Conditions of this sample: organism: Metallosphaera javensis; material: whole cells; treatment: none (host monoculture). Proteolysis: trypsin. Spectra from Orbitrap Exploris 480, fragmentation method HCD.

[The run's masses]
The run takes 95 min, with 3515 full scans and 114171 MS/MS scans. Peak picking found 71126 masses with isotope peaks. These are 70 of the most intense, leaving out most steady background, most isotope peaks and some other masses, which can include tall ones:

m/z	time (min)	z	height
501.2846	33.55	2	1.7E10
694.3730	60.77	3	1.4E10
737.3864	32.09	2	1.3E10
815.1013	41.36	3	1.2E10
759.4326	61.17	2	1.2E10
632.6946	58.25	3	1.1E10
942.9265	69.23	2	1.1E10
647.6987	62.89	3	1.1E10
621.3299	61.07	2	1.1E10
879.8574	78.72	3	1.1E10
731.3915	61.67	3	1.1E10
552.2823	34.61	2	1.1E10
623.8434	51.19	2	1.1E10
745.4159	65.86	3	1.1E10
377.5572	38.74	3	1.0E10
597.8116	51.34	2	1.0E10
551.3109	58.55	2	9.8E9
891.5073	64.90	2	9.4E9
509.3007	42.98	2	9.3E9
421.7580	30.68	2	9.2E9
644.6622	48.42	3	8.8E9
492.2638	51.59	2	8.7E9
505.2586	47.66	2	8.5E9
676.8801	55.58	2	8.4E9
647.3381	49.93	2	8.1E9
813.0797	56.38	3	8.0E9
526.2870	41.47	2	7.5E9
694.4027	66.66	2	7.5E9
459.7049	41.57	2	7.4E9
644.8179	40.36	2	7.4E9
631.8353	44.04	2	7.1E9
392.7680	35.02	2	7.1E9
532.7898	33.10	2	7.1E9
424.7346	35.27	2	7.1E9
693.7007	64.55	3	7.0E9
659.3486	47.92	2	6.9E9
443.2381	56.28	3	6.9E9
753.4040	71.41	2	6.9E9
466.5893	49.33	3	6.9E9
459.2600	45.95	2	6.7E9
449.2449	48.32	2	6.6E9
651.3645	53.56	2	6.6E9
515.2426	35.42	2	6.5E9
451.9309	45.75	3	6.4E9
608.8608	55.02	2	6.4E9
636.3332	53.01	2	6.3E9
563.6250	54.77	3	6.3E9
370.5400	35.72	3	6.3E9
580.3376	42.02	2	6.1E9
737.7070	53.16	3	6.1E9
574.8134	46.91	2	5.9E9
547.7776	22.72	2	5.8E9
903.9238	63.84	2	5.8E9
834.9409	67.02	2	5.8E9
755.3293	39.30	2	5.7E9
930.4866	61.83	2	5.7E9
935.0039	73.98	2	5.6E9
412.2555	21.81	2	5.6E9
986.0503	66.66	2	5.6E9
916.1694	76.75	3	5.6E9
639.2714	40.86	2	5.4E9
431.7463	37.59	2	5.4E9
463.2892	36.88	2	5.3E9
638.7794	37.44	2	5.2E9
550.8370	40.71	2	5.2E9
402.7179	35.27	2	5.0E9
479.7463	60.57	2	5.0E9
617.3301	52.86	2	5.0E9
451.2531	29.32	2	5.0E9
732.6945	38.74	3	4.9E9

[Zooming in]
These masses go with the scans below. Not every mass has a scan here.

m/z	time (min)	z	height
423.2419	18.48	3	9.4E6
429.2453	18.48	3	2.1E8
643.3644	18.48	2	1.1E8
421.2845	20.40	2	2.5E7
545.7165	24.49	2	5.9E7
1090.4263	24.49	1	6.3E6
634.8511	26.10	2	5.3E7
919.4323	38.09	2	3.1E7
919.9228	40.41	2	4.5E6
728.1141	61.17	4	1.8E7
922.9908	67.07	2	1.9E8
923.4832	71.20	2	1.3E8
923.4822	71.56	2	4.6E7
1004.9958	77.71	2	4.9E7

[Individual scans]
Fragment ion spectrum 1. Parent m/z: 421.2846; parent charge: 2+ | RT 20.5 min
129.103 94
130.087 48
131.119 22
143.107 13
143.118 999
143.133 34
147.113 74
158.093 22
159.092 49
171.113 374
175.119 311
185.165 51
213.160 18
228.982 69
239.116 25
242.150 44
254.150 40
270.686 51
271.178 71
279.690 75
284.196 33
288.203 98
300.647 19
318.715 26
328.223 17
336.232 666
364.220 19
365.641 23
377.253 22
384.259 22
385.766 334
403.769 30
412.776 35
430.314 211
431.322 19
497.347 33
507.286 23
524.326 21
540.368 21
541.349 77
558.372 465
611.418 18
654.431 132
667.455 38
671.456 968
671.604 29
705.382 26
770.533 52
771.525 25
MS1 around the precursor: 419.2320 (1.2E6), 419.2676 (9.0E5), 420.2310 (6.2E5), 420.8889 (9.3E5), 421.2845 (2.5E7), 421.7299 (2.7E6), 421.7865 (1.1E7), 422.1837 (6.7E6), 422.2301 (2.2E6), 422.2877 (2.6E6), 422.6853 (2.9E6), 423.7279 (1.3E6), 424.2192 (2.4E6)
Peptide: AVLQK(me)IR
Certainty: 0.90
What each peak is: 175.119 [y(1)]; 288.203 [y(2)]; 430.314 [y(3)]; 558.372 [y(4)]; 279.690 [y(4)^2]; 671.456 [y(5)]; 336.232 [y(5)^2]; 385.766 [y(6)^2]; 171.113 [b(2)]; 284.196 [b(3)]; 667.455 [b(6)]; 158.093 [y(1)-NH3]; 271.178 [y(2)-NH3]; 541.349 [y(4)-NH3]; 654.431 [y(5)-NH3]; 377.253 [y(6)-NH3^2]; 143.118 [a(2)]; 412.776 [p-NH3^2]; 185.165 [int. VL-CO]; 213.160 [int. VL]; 242.150 [int. LQ]; 384.259 [int. LQK(me)]; 497.347 [int. LQK(me)I]

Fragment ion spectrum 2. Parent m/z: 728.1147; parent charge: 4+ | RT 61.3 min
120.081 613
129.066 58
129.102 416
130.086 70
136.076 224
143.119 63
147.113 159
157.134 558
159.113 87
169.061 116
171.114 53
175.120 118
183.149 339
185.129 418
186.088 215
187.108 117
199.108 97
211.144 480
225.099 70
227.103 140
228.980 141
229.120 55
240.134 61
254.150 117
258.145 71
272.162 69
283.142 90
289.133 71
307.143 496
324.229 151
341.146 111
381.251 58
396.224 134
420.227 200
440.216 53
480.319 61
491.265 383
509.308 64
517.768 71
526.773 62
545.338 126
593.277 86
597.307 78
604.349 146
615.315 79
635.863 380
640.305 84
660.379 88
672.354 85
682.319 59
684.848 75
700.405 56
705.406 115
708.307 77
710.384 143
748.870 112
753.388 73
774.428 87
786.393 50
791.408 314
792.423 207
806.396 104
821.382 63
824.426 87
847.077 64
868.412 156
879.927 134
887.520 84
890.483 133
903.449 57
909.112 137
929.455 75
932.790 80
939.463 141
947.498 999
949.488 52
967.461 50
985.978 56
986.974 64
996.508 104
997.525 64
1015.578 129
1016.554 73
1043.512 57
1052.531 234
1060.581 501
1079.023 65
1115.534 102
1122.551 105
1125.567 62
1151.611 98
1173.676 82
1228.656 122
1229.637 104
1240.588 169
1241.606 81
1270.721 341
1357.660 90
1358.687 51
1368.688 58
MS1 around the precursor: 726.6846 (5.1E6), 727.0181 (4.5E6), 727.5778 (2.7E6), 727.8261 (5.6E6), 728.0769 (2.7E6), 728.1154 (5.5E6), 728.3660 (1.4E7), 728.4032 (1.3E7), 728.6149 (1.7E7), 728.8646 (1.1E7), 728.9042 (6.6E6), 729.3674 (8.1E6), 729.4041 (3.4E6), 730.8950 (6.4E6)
Peptide: IASVASHSALDVFDGAKDEGFSTIALC(cam)K
Certainty: 0.99
What each peak is: 147.113 [y(1)]; 307.143 [y(2)]; 420.227 [y(3)]; 491.265 [y(4)]; 604.349 [y(5)]; 705.406 [y(6)]; 792.423 [y(7)]; 996.508 [y(9)]; 1125.567 [y(10)]; 1240.588 [y(11)]; 1368.688 [y(12)]; 684.848 [y(12)^2]; 748.870 [y(14)^2]; 806.396 [y(15)^2]; 879.927 [y(16)^2]; 929.455 [y(17)^2]; 986.974 [y(18)^2]; 1043.512 [y(19)^2]; 1079.023 [y(20)^2]; 1122.551 [y(21)^2]; 847.077 [y(24)^3]; 909.112 [y(26)^3]; 932.790 [y(27)^3]; 185.129 [b(2)]; 272.162 [b(3)]; 753.388 [b(8)]; 824.426 [b(9)]; 1052.531 [b(11)]; 526.773 [b(11)^2]; 1151.611 [b(12)]; 985.978 [b(20)^2]; 129.102 [y(1)-H2O]; 130.086 [y(1)-NH3]; 289.133 [y(2)-H2O]; 774.428 [y(7)-H2O]; 254.150 [b(3)-H2O]; 517.768 [b(11)-H2O^2]; 157.134 [a(2)]; 240.134 [int. ASV-H2O]; 258.145 [int. ASV]; 120.081 [imm F]

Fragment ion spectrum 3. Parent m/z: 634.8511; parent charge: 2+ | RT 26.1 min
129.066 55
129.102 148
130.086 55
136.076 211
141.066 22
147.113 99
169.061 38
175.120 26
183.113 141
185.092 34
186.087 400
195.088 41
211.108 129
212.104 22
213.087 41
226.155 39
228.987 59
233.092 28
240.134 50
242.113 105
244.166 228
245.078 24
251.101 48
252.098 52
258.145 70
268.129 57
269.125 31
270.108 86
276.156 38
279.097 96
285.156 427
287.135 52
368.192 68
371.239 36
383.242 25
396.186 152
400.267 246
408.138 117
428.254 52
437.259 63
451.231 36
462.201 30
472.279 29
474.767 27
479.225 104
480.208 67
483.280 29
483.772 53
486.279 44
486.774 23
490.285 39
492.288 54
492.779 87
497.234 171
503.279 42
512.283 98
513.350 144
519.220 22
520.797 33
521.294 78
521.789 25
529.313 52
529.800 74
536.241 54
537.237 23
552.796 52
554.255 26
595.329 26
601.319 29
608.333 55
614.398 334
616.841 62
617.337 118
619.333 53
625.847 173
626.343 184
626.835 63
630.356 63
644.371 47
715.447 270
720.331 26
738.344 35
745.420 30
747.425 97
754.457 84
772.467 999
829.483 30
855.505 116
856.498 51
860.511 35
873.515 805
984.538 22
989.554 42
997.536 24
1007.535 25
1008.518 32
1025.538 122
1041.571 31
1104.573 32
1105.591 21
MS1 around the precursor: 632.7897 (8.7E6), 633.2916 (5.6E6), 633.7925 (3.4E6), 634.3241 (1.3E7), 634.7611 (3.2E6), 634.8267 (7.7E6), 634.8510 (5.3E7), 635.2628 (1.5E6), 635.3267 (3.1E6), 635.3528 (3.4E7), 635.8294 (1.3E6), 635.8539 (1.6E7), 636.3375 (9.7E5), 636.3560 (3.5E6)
Peptide: (pyro)-QVGQTGTTIRPK
Certainty: 0.99
What each peak is: 147.113 [y(1)]; 244.166 [y(2)]; 400.267 [y(3)]; 513.350 [y(4)]; 614.398 [y(5)]; 715.447 [y(6)]; 772.467 [y(7)]; 873.515 [y(8)]; 437.259 [y(8)^2]; 529.800 [y(10)^2]; 211.108 [b(2)]; 268.129 [b(3)]; 396.186 [b(4)]; 497.234 [b(5)]; 554.255 [b(6)]; 1025.538 [b(10)]; 129.102 [y(1)-H2O]; 130.086 [y(1)-NH3]; 226.155 [y(2)-H2O]; 383.242 [y(3)-NH3]; 754.457 [y(7)-H2O]; 855.505 [y(8)-H2O]; 428.254 [y(8)-H2O^2]; 984.538 [y(9)-NH3]; 492.288 [y(9)-H2O^2]; 492.779 [y(9)-NH3^2]; 1041.571 [y(10)-NH3]; 520.797 [y(10)-H2O^2]; 251.101 [b(3)-NH3]; 479.225 [b(5)-H2O]; 480.208 [b(5)-NH3]; 536.241 [b(6)-H2O]; 738.344 [b(8)-H2O]; 1007.535 [b(10)-H2O]; 1008.518 [b(10)-NH3]; 1104.573 [b(11)-H2O]; 552.796 [b(11)-H2O^2]; 183.113 [a(2)]; 240.134 [a(3)]; 368.192 [a(4)]; 997.536 [a(10)]; 625.847 [p-H2O^2]; 626.343 [p-NH3^2]; 186.087 [int. GQ]; 269.125 [int. GQT-H2O]; 285.156 [int. VGQ]; 287.135 [int. GQT]; 371.239 [int. TIR]

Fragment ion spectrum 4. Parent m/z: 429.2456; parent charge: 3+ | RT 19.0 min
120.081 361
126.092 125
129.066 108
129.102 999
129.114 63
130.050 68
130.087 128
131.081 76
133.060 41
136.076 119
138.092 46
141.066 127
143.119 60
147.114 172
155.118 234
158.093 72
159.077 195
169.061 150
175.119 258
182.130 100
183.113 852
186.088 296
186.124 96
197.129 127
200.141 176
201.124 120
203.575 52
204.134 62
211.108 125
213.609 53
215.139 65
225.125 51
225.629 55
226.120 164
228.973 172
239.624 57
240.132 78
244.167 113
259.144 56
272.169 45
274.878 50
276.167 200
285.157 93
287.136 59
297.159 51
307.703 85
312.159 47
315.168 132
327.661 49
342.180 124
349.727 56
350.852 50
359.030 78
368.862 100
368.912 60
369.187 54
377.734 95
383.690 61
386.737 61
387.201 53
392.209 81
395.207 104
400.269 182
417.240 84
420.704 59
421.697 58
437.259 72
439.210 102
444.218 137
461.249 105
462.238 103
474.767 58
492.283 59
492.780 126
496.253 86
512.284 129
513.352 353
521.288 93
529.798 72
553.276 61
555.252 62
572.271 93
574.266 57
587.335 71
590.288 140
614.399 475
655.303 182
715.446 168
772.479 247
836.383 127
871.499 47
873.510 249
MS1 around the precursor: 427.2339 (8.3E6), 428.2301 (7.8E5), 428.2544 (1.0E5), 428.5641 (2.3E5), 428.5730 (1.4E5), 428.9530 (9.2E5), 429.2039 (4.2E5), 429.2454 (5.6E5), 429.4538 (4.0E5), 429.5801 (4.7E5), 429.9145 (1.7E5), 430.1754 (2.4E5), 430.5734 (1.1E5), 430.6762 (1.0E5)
Compared with scan 3, this peptide measures about 17.03 Da heavier. Shared peaks include scan 3's y(3), y(4), y(5), y(6), y(7), y(8), y(8)^2 and y(10)^2. Shifted by that mass: scan 3's b(3) to 285.157.
Peptide: QVGQTGTTIRPK
Certainty: 0.99
What each peak is: 147.114 [y(1)]; 244.167 [y(2)]; 400.269 [y(3)]; 513.352 [y(4)]; 614.399 [y(5)]; 307.703 [y(5)^2]; 715.446 [y(6)]; 772.479 [y(7)]; 386.737 [y(7)^2]; 873.510 [y(8)]; 437.259 [y(8)^2]; 529.798 [y(10)^2]; 285.157 [b(3)]; 129.102 [y(1)-H2O]; 130.087 [y(1)-NH3]; 377.734 [y(7)-H2O^2]; 492.283 [y(9)-H2O^2]; 492.780 [y(9)-NH3^2]; 521.288 [y(10)-NH3^2]; 211.108 [b(2)-NH3]; 395.207 [b(4)-H2O]; 496.253 [b(5)-H2O]; 553.276 [b(6)-H2O]; 655.303 [b(7)-NH3]; 200.141 [a(2)]; 287.136 [int. GQT]; 129.114 [imm R]

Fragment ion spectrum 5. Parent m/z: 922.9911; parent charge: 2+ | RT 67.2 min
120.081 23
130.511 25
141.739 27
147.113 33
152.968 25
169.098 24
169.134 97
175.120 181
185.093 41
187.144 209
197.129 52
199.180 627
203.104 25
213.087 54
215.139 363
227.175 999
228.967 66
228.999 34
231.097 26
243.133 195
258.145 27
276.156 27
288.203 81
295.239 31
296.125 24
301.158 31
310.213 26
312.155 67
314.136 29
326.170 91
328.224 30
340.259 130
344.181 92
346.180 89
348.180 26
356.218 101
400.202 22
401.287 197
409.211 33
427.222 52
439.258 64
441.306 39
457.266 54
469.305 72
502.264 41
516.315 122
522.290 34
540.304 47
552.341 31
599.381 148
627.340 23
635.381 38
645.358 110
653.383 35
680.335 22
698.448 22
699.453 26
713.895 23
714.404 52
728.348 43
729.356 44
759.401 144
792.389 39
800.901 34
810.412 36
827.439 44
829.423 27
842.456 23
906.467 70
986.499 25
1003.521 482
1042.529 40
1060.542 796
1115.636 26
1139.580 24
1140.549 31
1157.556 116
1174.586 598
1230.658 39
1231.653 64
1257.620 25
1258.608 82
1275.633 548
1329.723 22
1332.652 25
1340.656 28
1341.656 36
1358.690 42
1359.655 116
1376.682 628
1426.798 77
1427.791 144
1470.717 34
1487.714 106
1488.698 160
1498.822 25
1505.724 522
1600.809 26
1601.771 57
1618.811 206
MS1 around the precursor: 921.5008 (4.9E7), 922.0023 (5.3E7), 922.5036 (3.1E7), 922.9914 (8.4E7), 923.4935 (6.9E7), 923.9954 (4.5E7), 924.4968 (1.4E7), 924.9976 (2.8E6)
Peptide: ILIETTNGPFNEDLLR
Certainty: 0.99
What each peak is: 175.120 [y(1)]; 288.203 [y(2)]; 401.287 [y(3)]; 516.315 [y(4)]; 645.358 [y(5)]; 759.401 [y(6)]; 906.467 [y(7)]; 1003.521 [y(8)]; 502.264 [y(8)^2]; 1060.542 [y(9)]; 1174.586 [y(10)]; 1275.633 [y(11)]; 1376.682 [y(12)]; 1505.724 [y(13)]; 1618.811 [y(14)]; 227.175 [b(2)]; 340.259 [b(3)]; 469.305 [b(4)]; 842.456 [b(8)]; 627.340 [y(5)-H2O]; 986.499 [y(8)-NH3]; 1042.529 [y(9)-H2O]; 1157.556 [y(10)-NH3]; 1257.620 [y(11)-H2O]; 1258.608 [y(11)-NH3]; 1359.655 [y(12)-NH3]; 680.335 [y(12)-NH3^2]; 1487.714 [y(13)-H2O]; 1488.698 [y(13)-NH3]; 1600.809 [y(14)-H2O]; 1601.771 [y(14)-NH3]; 800.901 [y(14)-H2O^2]; 552.341 [b(5)-H2O]; 653.383 [b(6)-H2O]; 199.180 [a(2)]; 441.306 [a(4)]; 185.093 [int. TT-H2O]; 203.104 [int. TT]; 213.087 [int. ET-H2O]; 215.139 [int. IE-CO]; 231.097 [int. ET]; 243.133 [int. IE]; 326.170 [int. IET-H2O]; 344.181 [int. IET]; 356.218 [int. LIE]; 457.266 [int. LIET]; 120.081 [imm F]

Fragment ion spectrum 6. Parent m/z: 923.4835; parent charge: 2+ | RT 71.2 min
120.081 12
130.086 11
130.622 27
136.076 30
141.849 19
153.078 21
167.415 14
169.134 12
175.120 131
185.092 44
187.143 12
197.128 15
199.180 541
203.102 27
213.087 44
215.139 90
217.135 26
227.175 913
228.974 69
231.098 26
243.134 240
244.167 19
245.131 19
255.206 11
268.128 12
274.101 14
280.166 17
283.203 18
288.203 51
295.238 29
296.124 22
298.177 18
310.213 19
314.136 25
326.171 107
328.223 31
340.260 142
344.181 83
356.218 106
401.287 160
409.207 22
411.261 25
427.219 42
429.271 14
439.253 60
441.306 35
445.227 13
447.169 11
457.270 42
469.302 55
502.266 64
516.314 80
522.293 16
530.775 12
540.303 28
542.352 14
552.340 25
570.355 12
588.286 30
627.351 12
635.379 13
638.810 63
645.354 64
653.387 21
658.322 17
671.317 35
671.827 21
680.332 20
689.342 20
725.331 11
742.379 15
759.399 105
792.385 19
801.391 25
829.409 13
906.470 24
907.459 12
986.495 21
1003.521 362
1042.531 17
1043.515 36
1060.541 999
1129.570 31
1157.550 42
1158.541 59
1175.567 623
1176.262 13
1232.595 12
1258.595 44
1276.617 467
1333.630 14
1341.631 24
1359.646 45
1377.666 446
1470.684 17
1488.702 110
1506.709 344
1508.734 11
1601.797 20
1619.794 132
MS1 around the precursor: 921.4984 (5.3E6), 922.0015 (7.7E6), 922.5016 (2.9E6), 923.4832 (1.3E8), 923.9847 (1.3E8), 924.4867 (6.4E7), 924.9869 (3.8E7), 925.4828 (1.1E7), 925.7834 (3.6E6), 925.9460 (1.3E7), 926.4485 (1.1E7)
Relative to scan 5, the neutral mass is about 0.98 Da heavier. Recurring here: scan 5's y(3), y(4), y(5), y(6), y(7), y(8), y(8)^2 and y(9). Moved by the same mass: that scan's y(10) to 1175.567, y(11) to 1276.617, y(12) to 1377.666, y(13) to 1506.709, y(14) to 1619.794.
Peptide: ILIETTN(deam)GPFNEDLLR
Certainty: 0.99
What each peak is: 175.120 [y(1)]; 288.203 [y(2)]; 401.287 [y(3)]; 516.314 [y(4)]; 645.354 [y(5)]; 759.399 [y(6)]; 906.470 [y(7)]; 1003.521 [y(8)]; 502.266 [y(8)^2]; 1060.541 [y(9)]; 530.775 [y(9)^2]; 1175.567 [y(10)]; 588.286 [y(10)^2]; 1276.617 [y(11)]; 638.810 [y(11)^2]; 1377.666 [y(12)]; 689.342 [y(12)^2]; 1506.709 [y(13)]; 1619.794 [y(14)]; 227.175 [b(2)]; 340.260 [b(3)]; 469.302 [b(4)]; 570.355 [b(5)]; 627.351 [y(5)-H2O]; 742.379 [y(6)-NH3]; 986.495 [y(8)-NH3]; 1042.531 [y(9)-H2O]; 1043.515 [y(9)-NH3]; 1157.550 [y(10)-H2O]; 1158.541 [y(10)-NH3]; 1258.595 [y(11)-H2O]; 1359.646 [y(12)-H2O]; 680.332 [y(12)-H2O^2]; 1488.702 [y(13)-H2O]; 801.391 [y(14)-H2O^2]; 552.340 [b(5)-H2O]; 653.387 [b(6)-H2O]; 199.180 [a(2)]; 441.306 [a(4)]; 542.352 [a(5)]; 185.092 [int. TT-H2O]; 203.102 [int. TT]; 213.087 [int. ET-H2O]; 215.139 [int. IE-CO]; 217.135 [int. PF-CO]; 231.098 [int. ET]; 243.134 [int. IE]; 245.131 [int. PF]; 326.171 [int. IET-H2O]; 344.181 [int. IET]; 356.218 [int. LIE]; 445.227 [int. IETT]; 447.169 [int. ETTN(deam)]; 120.081 [imm F]

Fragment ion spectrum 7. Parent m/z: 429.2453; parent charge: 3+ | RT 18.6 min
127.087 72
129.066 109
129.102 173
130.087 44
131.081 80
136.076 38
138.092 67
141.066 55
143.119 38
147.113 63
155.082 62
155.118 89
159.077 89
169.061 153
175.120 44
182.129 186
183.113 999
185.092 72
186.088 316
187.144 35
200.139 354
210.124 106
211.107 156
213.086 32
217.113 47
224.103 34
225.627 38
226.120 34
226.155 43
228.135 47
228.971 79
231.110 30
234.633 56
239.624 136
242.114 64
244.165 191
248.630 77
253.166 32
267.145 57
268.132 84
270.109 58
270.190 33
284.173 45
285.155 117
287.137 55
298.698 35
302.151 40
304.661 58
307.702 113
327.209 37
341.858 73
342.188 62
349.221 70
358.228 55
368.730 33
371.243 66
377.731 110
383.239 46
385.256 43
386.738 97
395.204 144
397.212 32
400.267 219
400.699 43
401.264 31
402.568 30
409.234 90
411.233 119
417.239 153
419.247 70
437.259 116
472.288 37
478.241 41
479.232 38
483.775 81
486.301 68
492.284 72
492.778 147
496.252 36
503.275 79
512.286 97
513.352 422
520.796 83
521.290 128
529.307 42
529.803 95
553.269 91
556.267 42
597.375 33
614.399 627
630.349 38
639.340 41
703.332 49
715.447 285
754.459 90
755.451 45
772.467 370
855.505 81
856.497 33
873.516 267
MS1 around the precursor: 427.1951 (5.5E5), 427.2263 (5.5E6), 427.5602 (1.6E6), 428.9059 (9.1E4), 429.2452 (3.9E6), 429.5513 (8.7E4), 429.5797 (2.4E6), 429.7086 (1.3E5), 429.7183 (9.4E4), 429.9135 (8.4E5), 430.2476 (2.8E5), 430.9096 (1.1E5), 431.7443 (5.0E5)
Same precursor as scan 4 and at about the same time. The peaks in common include that scan's y(5), y(5)^2, y(6), y(7), y(7)^2, y(8), y(8)^2 and y(10)^2.
Peptide: QVGQTGTTIRPK
Certainty: 0.99
What each peak is: 147.113 [y(1)]; 244.165 [y(2)]; 400.267 [y(3)]; 513.352 [y(4)]; 614.399 [y(5)]; 307.702 [y(5)^2]; 715.447 [y(6)]; 358.228 [y(6)^2]; 772.467 [y(7)]; 386.738 [y(7)^2]; 873.516 [y(8)]; 437.259 [y(8)^2]; 529.803 [y(10)^2]; 228.135 [b(2)]; 285.155 [b(3)]; 129.102 [y(1)-H2O]; 130.087 [y(1)-NH3]; 226.155 [y(2)-H2O]; 383.239 [y(3)-NH3]; 597.375 [y(5)-NH3]; 298.698 [y(5)-H2O^2]; 349.221 [y(6)-H2O^2]; 754.459 [y(7)-H2O]; 755.451 [y(7)-NH3]; 377.731 [y(7)-H2O^2]; 855.505 [y(8)-H2O]; 856.497 [y(8)-NH3]; 492.284 [y(9)-H2O^2]; 492.778 [y(9)-NH3^2]; 520.796 [y(10)-H2O^2]; 521.290 [y(10)-NH3^2]; 210.124 [b(2)-H2O]; 211.107 [b(2)-NH3]; 267.145 [b(3)-H2O]; 268.132 [b(3)-NH3]; 395.204 [b(4)-H2O]; 496.252 [b(5)-H2O]; 553.269 [b(6)-H2O]; 200.139 [a(2)]; 131.081 [int. TG-CO]; 141.066 [int. TG-H2O]; 159.077 [int. TG]; 186.088 [int. GQ]; 287.137 [int. GQT]; 371.243 [int. TIR]; 472.288 [int. TTIR]

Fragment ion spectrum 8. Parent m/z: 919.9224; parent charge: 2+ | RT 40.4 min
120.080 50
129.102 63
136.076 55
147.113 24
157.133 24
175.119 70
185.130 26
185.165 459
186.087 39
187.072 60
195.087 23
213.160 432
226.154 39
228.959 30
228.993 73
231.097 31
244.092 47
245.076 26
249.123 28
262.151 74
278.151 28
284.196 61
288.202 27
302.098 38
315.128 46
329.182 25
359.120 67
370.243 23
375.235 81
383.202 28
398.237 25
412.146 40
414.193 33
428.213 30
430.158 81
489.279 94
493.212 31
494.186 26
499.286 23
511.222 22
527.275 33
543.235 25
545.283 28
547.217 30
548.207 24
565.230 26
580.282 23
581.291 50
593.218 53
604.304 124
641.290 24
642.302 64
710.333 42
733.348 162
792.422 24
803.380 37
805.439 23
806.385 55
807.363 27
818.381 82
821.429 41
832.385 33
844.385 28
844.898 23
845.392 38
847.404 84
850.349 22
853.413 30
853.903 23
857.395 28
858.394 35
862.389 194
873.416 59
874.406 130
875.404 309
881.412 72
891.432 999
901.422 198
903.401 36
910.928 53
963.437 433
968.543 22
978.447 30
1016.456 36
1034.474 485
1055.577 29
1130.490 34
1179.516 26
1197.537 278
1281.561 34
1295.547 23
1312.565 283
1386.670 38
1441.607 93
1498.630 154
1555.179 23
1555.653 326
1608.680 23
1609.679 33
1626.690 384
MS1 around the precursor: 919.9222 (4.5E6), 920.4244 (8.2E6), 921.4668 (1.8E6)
Peptide: VLAGGEDYATEEN(deam)NSRL
Certainty: 0.95
What each peak is: 288.202 [y(2)]; 375.235 [y(3)]; 489.279 [y(4)]; 604.304 [y(5)]; 733.348 [y(6)]; 862.389 [y(7)]; 963.437 [y(8)]; 1034.474 [y(9)]; 1197.537 [y(10)]; 1312.565 [y(11)]; 1441.607 [y(12)]; 1498.630 [y(13)]; 1555.653 [y(14)]; 1626.690 [y(15)]; 213.160 [b(2)]; 284.196 [b(3)]; 398.237 [b(5)]; 844.385 [y(7)-H2O]; 1016.456 [y(9)-H2O]; 1179.516 [y(10)-H2O]; 1295.547 [y(11)-NH3]; 1608.680 [y(15)-H2O]; 858.394 [b(9)-H2O]; 185.165 [a(2)]; 370.243 [a(5)]; 157.133 [int. LA-CO]; 185.130 [int. LA]; 186.087 [int. AGG]; 187.072 [int. GE]; 231.097 [int. TE]; 244.092 [int. GGE]; 245.076 [int. ED]; 302.098 [int. GED]; 315.128 [int. AGGE]; 359.120 [int. EN(deam)N]; 136.076 [imm Y]; 1609.679 [y(15)-H2O isotope]

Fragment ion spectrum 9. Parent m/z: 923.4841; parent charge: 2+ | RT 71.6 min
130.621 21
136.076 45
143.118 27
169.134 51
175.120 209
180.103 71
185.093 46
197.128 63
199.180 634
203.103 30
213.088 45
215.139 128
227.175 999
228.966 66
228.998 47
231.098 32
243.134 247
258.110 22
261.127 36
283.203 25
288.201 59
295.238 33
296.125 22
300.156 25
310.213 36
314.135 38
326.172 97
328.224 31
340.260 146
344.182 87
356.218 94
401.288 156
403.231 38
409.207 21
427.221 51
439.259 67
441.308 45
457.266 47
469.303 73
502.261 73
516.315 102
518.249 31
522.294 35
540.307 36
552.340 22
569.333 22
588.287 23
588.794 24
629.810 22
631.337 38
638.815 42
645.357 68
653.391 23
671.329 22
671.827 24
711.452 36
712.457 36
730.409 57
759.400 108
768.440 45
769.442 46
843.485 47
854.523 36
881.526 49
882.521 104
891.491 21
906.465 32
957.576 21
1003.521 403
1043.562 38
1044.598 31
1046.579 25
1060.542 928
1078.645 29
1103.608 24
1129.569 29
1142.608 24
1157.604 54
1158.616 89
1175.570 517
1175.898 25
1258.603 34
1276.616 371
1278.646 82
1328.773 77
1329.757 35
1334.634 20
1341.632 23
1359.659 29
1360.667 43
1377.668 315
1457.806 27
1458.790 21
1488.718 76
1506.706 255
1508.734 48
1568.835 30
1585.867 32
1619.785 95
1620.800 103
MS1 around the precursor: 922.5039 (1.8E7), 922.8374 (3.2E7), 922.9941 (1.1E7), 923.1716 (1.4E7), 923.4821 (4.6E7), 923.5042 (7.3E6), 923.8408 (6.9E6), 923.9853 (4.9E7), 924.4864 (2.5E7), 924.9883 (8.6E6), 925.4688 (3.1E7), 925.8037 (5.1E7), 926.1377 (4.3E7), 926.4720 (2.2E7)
Same precursor as scan 6 and at about the same time. Recurring here: scan 6's y(9), y(10), y(10)^2, y(11), y(11)^2, y(12), y(13) and y(14).
Peptide: ILIETTN(deam)GPFNEDLLR
Certainty: 0.99
What each peak is: 175.120 [y(1)]; 288.201 [y(2)]; 401.288 [y(3)]; 516.315 [y(4)]; 645.357 [y(5)]; 759.400 [y(6)]; 906.465 [y(7)]; 1003.521 [y(8)]; 502.261 [y(8)^2]; 1060.542 [y(9)]; 1175.570 [y(10)]; 588.287 [y(10)^2]; 1276.616 [y(11)]; 638.815 [y(11)^2]; 1377.668 [y(12)]; 1506.706 [y(13)]; 1619.785 [y(14)]; 227.175 [b(2)]; 340.260 [b(3)]; 469.303 [b(4)]; 1258.603 [y(11)-H2O]; 629.810 [y(11)-H2O^2]; 1359.659 [y(12)-H2O]; 552.340 [b(5)-H2O]; 653.391 [b(6)-H2O]; 199.180 [a(2)]; 441.308 [a(4)]; 185.093 [int. TT-H2O]; 203.103 [int. TT]; 213.088 [int. ET-H2O]; 215.139 [int. IE-CO]; 231.098 [int. ET]; 243.134 [int. IE]; 326.172 [int. IET-H2O]; 344.182 [int. IET]; 356.218 [int. LIE]; 457.266 [int. LIET]; 588.794 [y(10)^2 isotope]; 1360.667 [y(12)-H2O isotope]; 1620.800 [y(14) isotope]

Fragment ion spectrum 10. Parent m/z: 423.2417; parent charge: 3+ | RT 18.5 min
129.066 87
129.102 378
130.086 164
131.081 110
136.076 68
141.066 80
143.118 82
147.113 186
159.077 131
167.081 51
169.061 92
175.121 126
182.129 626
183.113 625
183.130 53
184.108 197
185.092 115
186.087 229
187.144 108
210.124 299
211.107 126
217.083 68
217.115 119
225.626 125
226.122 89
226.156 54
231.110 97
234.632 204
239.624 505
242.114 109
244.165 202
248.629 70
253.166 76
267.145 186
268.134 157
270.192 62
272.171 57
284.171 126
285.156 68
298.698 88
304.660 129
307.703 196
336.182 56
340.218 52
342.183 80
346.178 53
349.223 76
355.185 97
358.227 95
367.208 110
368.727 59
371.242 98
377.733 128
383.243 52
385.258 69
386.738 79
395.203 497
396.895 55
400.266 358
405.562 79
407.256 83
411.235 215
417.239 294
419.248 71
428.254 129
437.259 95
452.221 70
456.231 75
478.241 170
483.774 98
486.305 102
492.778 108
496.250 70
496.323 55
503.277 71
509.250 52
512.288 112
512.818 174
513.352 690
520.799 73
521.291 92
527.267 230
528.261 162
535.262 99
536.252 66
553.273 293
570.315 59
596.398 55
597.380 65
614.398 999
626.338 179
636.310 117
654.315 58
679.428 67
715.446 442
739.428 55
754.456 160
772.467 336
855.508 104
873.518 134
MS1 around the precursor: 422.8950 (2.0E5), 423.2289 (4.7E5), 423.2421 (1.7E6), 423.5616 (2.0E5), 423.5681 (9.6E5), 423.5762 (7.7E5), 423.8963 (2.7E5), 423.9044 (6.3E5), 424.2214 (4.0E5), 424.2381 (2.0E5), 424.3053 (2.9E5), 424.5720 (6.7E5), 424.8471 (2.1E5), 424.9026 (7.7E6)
Peptide: no confident match

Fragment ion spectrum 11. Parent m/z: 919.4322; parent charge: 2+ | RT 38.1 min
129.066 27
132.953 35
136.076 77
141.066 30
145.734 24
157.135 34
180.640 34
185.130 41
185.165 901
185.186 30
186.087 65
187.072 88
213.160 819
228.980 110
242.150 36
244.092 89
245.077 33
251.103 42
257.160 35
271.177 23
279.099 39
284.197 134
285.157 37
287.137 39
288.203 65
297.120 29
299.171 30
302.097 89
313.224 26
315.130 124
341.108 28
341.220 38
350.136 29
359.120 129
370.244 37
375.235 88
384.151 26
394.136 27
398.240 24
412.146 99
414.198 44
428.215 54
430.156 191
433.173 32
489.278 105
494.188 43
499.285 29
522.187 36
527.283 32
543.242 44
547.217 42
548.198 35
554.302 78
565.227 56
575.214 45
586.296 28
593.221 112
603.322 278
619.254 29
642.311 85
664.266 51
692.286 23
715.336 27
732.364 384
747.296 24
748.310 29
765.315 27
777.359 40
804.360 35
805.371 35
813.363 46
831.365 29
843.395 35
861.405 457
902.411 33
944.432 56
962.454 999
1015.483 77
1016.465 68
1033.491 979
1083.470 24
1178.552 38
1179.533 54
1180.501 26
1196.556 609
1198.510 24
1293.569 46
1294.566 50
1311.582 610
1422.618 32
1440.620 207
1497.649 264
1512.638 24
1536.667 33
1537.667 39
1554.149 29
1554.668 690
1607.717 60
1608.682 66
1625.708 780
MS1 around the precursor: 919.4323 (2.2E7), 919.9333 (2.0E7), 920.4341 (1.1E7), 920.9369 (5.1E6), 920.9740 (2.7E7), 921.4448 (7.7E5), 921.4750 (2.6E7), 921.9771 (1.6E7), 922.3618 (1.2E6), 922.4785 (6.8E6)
Relative to scan 8, this peptide measures about 0.98 Da lighter. The peaks in common include scan 8's b(2), b(3), b(5), y(2), y(3) and y(4). Shifted by that mass: scan 8's y(5) to 603.322, y(6) to 732.364, y(7) to 861.405, y(8) to 962.454, y(9) to 1033.491.
Peptide: VLAGGEDYATEENNSRL
Certainty: 0.99
What each peak is: 288.203 [y(2)]; 375.235 [y(3)]; 489.278 [y(4)]; 603.322 [y(5)]; 732.364 [y(6)]; 861.405 [y(7)]; 962.454 [y(8)]; 1033.491 [y(9)]; 1196.556 [y(10)]; 1311.582 [y(11)]; 1440.620 [y(12)]; 1497.649 [y(13)]; 1554.668 [y(14)]; 1625.708 [y(15)]; 813.363 [y(15)^2]; 213.160 [b(2)]; 284.197 [b(3)]; 341.220 [b(4)]; 398.240 [b(5)]; 527.283 [b(6)]; 642.311 [b(7)]; 805.371 [b(8)]; 271.177 [y(2)-NH3]; 586.296 [y(5)-NH3]; 715.336 [y(6)-NH3]; 843.395 [y(7)-H2O]; 1015.483 [y(9)-H2O]; 1016.465 [y(9)-NH3]; 1178.552 [y(10)-H2O]; 1179.533 [y(10)-NH3]; 1293.569 [y(11)-H2O]; 1294.566 [y(11)-NH3]; 1422.618 [y(12)-H2O]; 1536.667 [y(14)-H2O]; 1608.682 [y(15)-NH3]; 185.165 [a(2)]; 313.224 [a(4)]; 370.244 [a(5)]; 499.285 [a(6)]; 129.066 [int. AG]; 157.135 [int. LA-CO]; 185.130 [int. LA]; 186.087 [int. AGG]; 187.072 [int. GE]; 242.150 [int. LAG]; 244.092 [int. EN]; 245.077 [int. ED]; 251.103 [int. DY-CO]; 279.099 [int. DY]; 299.171 [int. LAGG]; 302.097 [int. GED]; 315.130 [int. AGGE]; 350.136 [int. DYA]; 359.120 [int. GGED]; 136.076 [imm Y]; 1537.667 [y(14)-H2O isotope]

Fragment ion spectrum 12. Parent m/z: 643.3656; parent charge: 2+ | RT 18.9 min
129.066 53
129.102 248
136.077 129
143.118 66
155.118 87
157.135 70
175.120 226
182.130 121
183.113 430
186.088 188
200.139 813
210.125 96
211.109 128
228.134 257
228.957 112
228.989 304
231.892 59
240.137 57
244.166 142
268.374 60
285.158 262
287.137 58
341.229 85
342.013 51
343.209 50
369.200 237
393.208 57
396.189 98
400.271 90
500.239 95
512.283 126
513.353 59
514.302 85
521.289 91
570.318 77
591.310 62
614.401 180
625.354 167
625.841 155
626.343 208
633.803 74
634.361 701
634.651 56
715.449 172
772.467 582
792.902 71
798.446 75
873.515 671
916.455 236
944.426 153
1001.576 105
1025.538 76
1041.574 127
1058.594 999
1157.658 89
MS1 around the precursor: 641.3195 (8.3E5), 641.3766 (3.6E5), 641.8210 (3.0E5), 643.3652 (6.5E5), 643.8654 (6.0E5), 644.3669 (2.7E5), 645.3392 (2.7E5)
Same neutral mass as scan 4, in a different charge state and at about the same time. The peaks in common include that scan's b(3), y(2), y(3), y(4), y(5), y(6), y(7) and y(8).
Peptide: QVGQTGTTIRPK
Certainty: 0.99
What each peak is: 244.166 [y(2)]; 400.271 [y(3)]; 513.353 [y(4)]; 614.401 [y(5)]; 715.449 [y(6)]; 772.467 [y(7)]; 873.515 [y(8)]; 1001.576 [y(9)]; 1058.594 [y(10)]; 1157.658 [y(11)]; 228.134 [b(2)]; 285.158 [b(3)]; 570.318 [b(11)^2]; 129.102 [y(1)-H2O]; 1041.574 [y(10)-NH3]; 521.289 [y(10)-NH3^2]; 210.125 [b(2)-H2O]; 211.109 [b(2)-NH3]; 396.189 [b(4)-NH3]; 1025.538 [b(10)-NH3]; 200.139 [a(2)]; 634.361 [p-H2O^2]; 186.088 [int. GQ]; 287.137 [int. GQT]

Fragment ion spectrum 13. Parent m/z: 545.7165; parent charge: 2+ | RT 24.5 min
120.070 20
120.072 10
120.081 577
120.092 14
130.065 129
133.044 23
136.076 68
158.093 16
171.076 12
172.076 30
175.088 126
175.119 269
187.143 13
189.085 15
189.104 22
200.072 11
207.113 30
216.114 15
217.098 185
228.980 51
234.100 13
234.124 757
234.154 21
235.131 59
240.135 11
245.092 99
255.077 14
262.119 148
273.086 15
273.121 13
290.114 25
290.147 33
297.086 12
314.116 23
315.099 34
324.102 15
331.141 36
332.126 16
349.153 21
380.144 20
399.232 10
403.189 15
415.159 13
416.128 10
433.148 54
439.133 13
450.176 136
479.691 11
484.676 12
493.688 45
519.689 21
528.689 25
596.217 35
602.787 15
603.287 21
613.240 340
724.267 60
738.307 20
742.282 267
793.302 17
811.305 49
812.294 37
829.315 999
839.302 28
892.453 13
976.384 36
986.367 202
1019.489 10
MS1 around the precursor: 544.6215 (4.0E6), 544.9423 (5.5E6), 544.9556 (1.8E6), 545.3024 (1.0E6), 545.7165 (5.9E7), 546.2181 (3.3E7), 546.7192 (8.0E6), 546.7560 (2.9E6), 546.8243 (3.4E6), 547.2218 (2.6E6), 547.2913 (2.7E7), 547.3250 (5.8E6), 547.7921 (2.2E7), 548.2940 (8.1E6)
Peptide: NFSEYC(cam)DR
Certainty: 0.99
What each peak is: 175.119 [y(1)]; 290.147 [y(2)]; 450.176 [y(3)]; 613.240 [y(4)]; 742.282 [y(5)]; 829.315 [y(6)]; 415.159 [y(6)^2]; 976.384 [y(7)]; 262.119 [b(2)]; 349.153 [b(3)]; 158.093 [y(1)-NH3]; 273.121 [y(2)-NH3]; 433.148 [y(3)-NH3]; 596.217 [y(4)-NH3]; 724.267 [y(5)-H2O]; 811.305 [y(6)-H2O]; 812.294 [y(6)-NH3]; 479.691 [y(7)-H2O^2]; 245.092 [b(2)-NH3]; 331.141 [b(3)-H2O]; 332.126 [b(3)-NH3]; 234.124 [a(2)]; 324.102 [int. YC(cam)]; 380.144 [int. SEY]; 120.081 [imm F]; 133.044 [imm C(cam)]; 136.076 [imm Y]

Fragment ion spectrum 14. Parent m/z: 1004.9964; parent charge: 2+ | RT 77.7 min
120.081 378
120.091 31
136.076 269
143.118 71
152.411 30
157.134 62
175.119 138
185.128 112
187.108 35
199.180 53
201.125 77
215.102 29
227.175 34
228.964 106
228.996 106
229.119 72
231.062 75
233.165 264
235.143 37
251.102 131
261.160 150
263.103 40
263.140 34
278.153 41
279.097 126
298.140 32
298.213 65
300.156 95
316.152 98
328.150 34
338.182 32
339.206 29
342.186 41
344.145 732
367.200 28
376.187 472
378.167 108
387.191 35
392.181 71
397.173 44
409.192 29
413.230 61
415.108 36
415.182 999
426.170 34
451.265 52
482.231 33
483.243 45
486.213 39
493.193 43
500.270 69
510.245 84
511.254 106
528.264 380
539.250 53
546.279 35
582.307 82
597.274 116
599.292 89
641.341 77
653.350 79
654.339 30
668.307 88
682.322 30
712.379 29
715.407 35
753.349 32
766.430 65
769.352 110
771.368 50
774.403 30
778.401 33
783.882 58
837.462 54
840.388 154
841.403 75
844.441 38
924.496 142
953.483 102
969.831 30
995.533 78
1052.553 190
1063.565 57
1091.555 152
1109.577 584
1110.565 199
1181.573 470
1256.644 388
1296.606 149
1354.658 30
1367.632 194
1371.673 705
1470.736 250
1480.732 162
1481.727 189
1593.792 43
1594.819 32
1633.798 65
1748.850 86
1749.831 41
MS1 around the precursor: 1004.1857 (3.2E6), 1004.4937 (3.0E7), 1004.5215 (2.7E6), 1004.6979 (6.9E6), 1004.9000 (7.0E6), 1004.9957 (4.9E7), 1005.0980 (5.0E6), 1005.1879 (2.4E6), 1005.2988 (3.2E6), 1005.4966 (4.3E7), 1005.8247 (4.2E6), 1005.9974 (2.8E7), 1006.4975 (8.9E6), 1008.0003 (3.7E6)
Peptide: FLDYVDFGGASALAMLYR
Certainty: 0.99
What each peak is: 175.119 [y(1)]; 338.182 [y(2)]; 451.265 [y(3)]; 582.307 [y(4)]; 653.350 [y(5)]; 766.430 [y(6)]; 837.462 [y(7)]; 924.496 [y(8)]; 995.533 [y(9)]; 1052.553 [y(10)]; 1109.577 [y(11)]; 1256.644 [y(12)]; 1371.673 [y(13)]; 1470.736 [y(14)]; 1633.798 [y(15)]; 261.160 [b(2)]; 376.187 [b(3)]; 539.250 [b(4)]; 753.349 [b(6)]; 1091.555 [y(11)-H2O]; 1354.658 [y(13)-NH3]; 233.165 [a(2)]; 511.254 [a(4)]; 378.167 [int. DYV]; 392.181 [int. LDY]; 493.193 [int. DYVD]; 120.081 [imm F]; 136.076 [imm Y]

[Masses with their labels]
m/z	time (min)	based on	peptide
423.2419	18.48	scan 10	not assigned
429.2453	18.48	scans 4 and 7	QVGQTGTTIRPK
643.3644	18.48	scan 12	QVGQTGTTIRPK
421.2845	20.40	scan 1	AVLQK(me)IR
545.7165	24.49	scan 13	NFSEYC(cam)DR
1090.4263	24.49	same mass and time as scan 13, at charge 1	NFSEYC(cam)DR
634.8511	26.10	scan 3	(pyro)-QVGQTGTTIRPK
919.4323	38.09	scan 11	VLAGGEDYATEENNSRL
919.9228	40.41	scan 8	VLAGGEDYATEEN(deam)NSRL
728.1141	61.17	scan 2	IASVASHSALDVFDGAKDEGFSTIALC(cam)K
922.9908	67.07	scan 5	ILIETTNGPFNEDLLR
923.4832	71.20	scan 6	ILIETTN(deam)GPFNEDLLR
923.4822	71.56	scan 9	ILIETTN(deam)GPFNEDLLR
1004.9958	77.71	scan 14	FLDYVDFGGASALAMLYR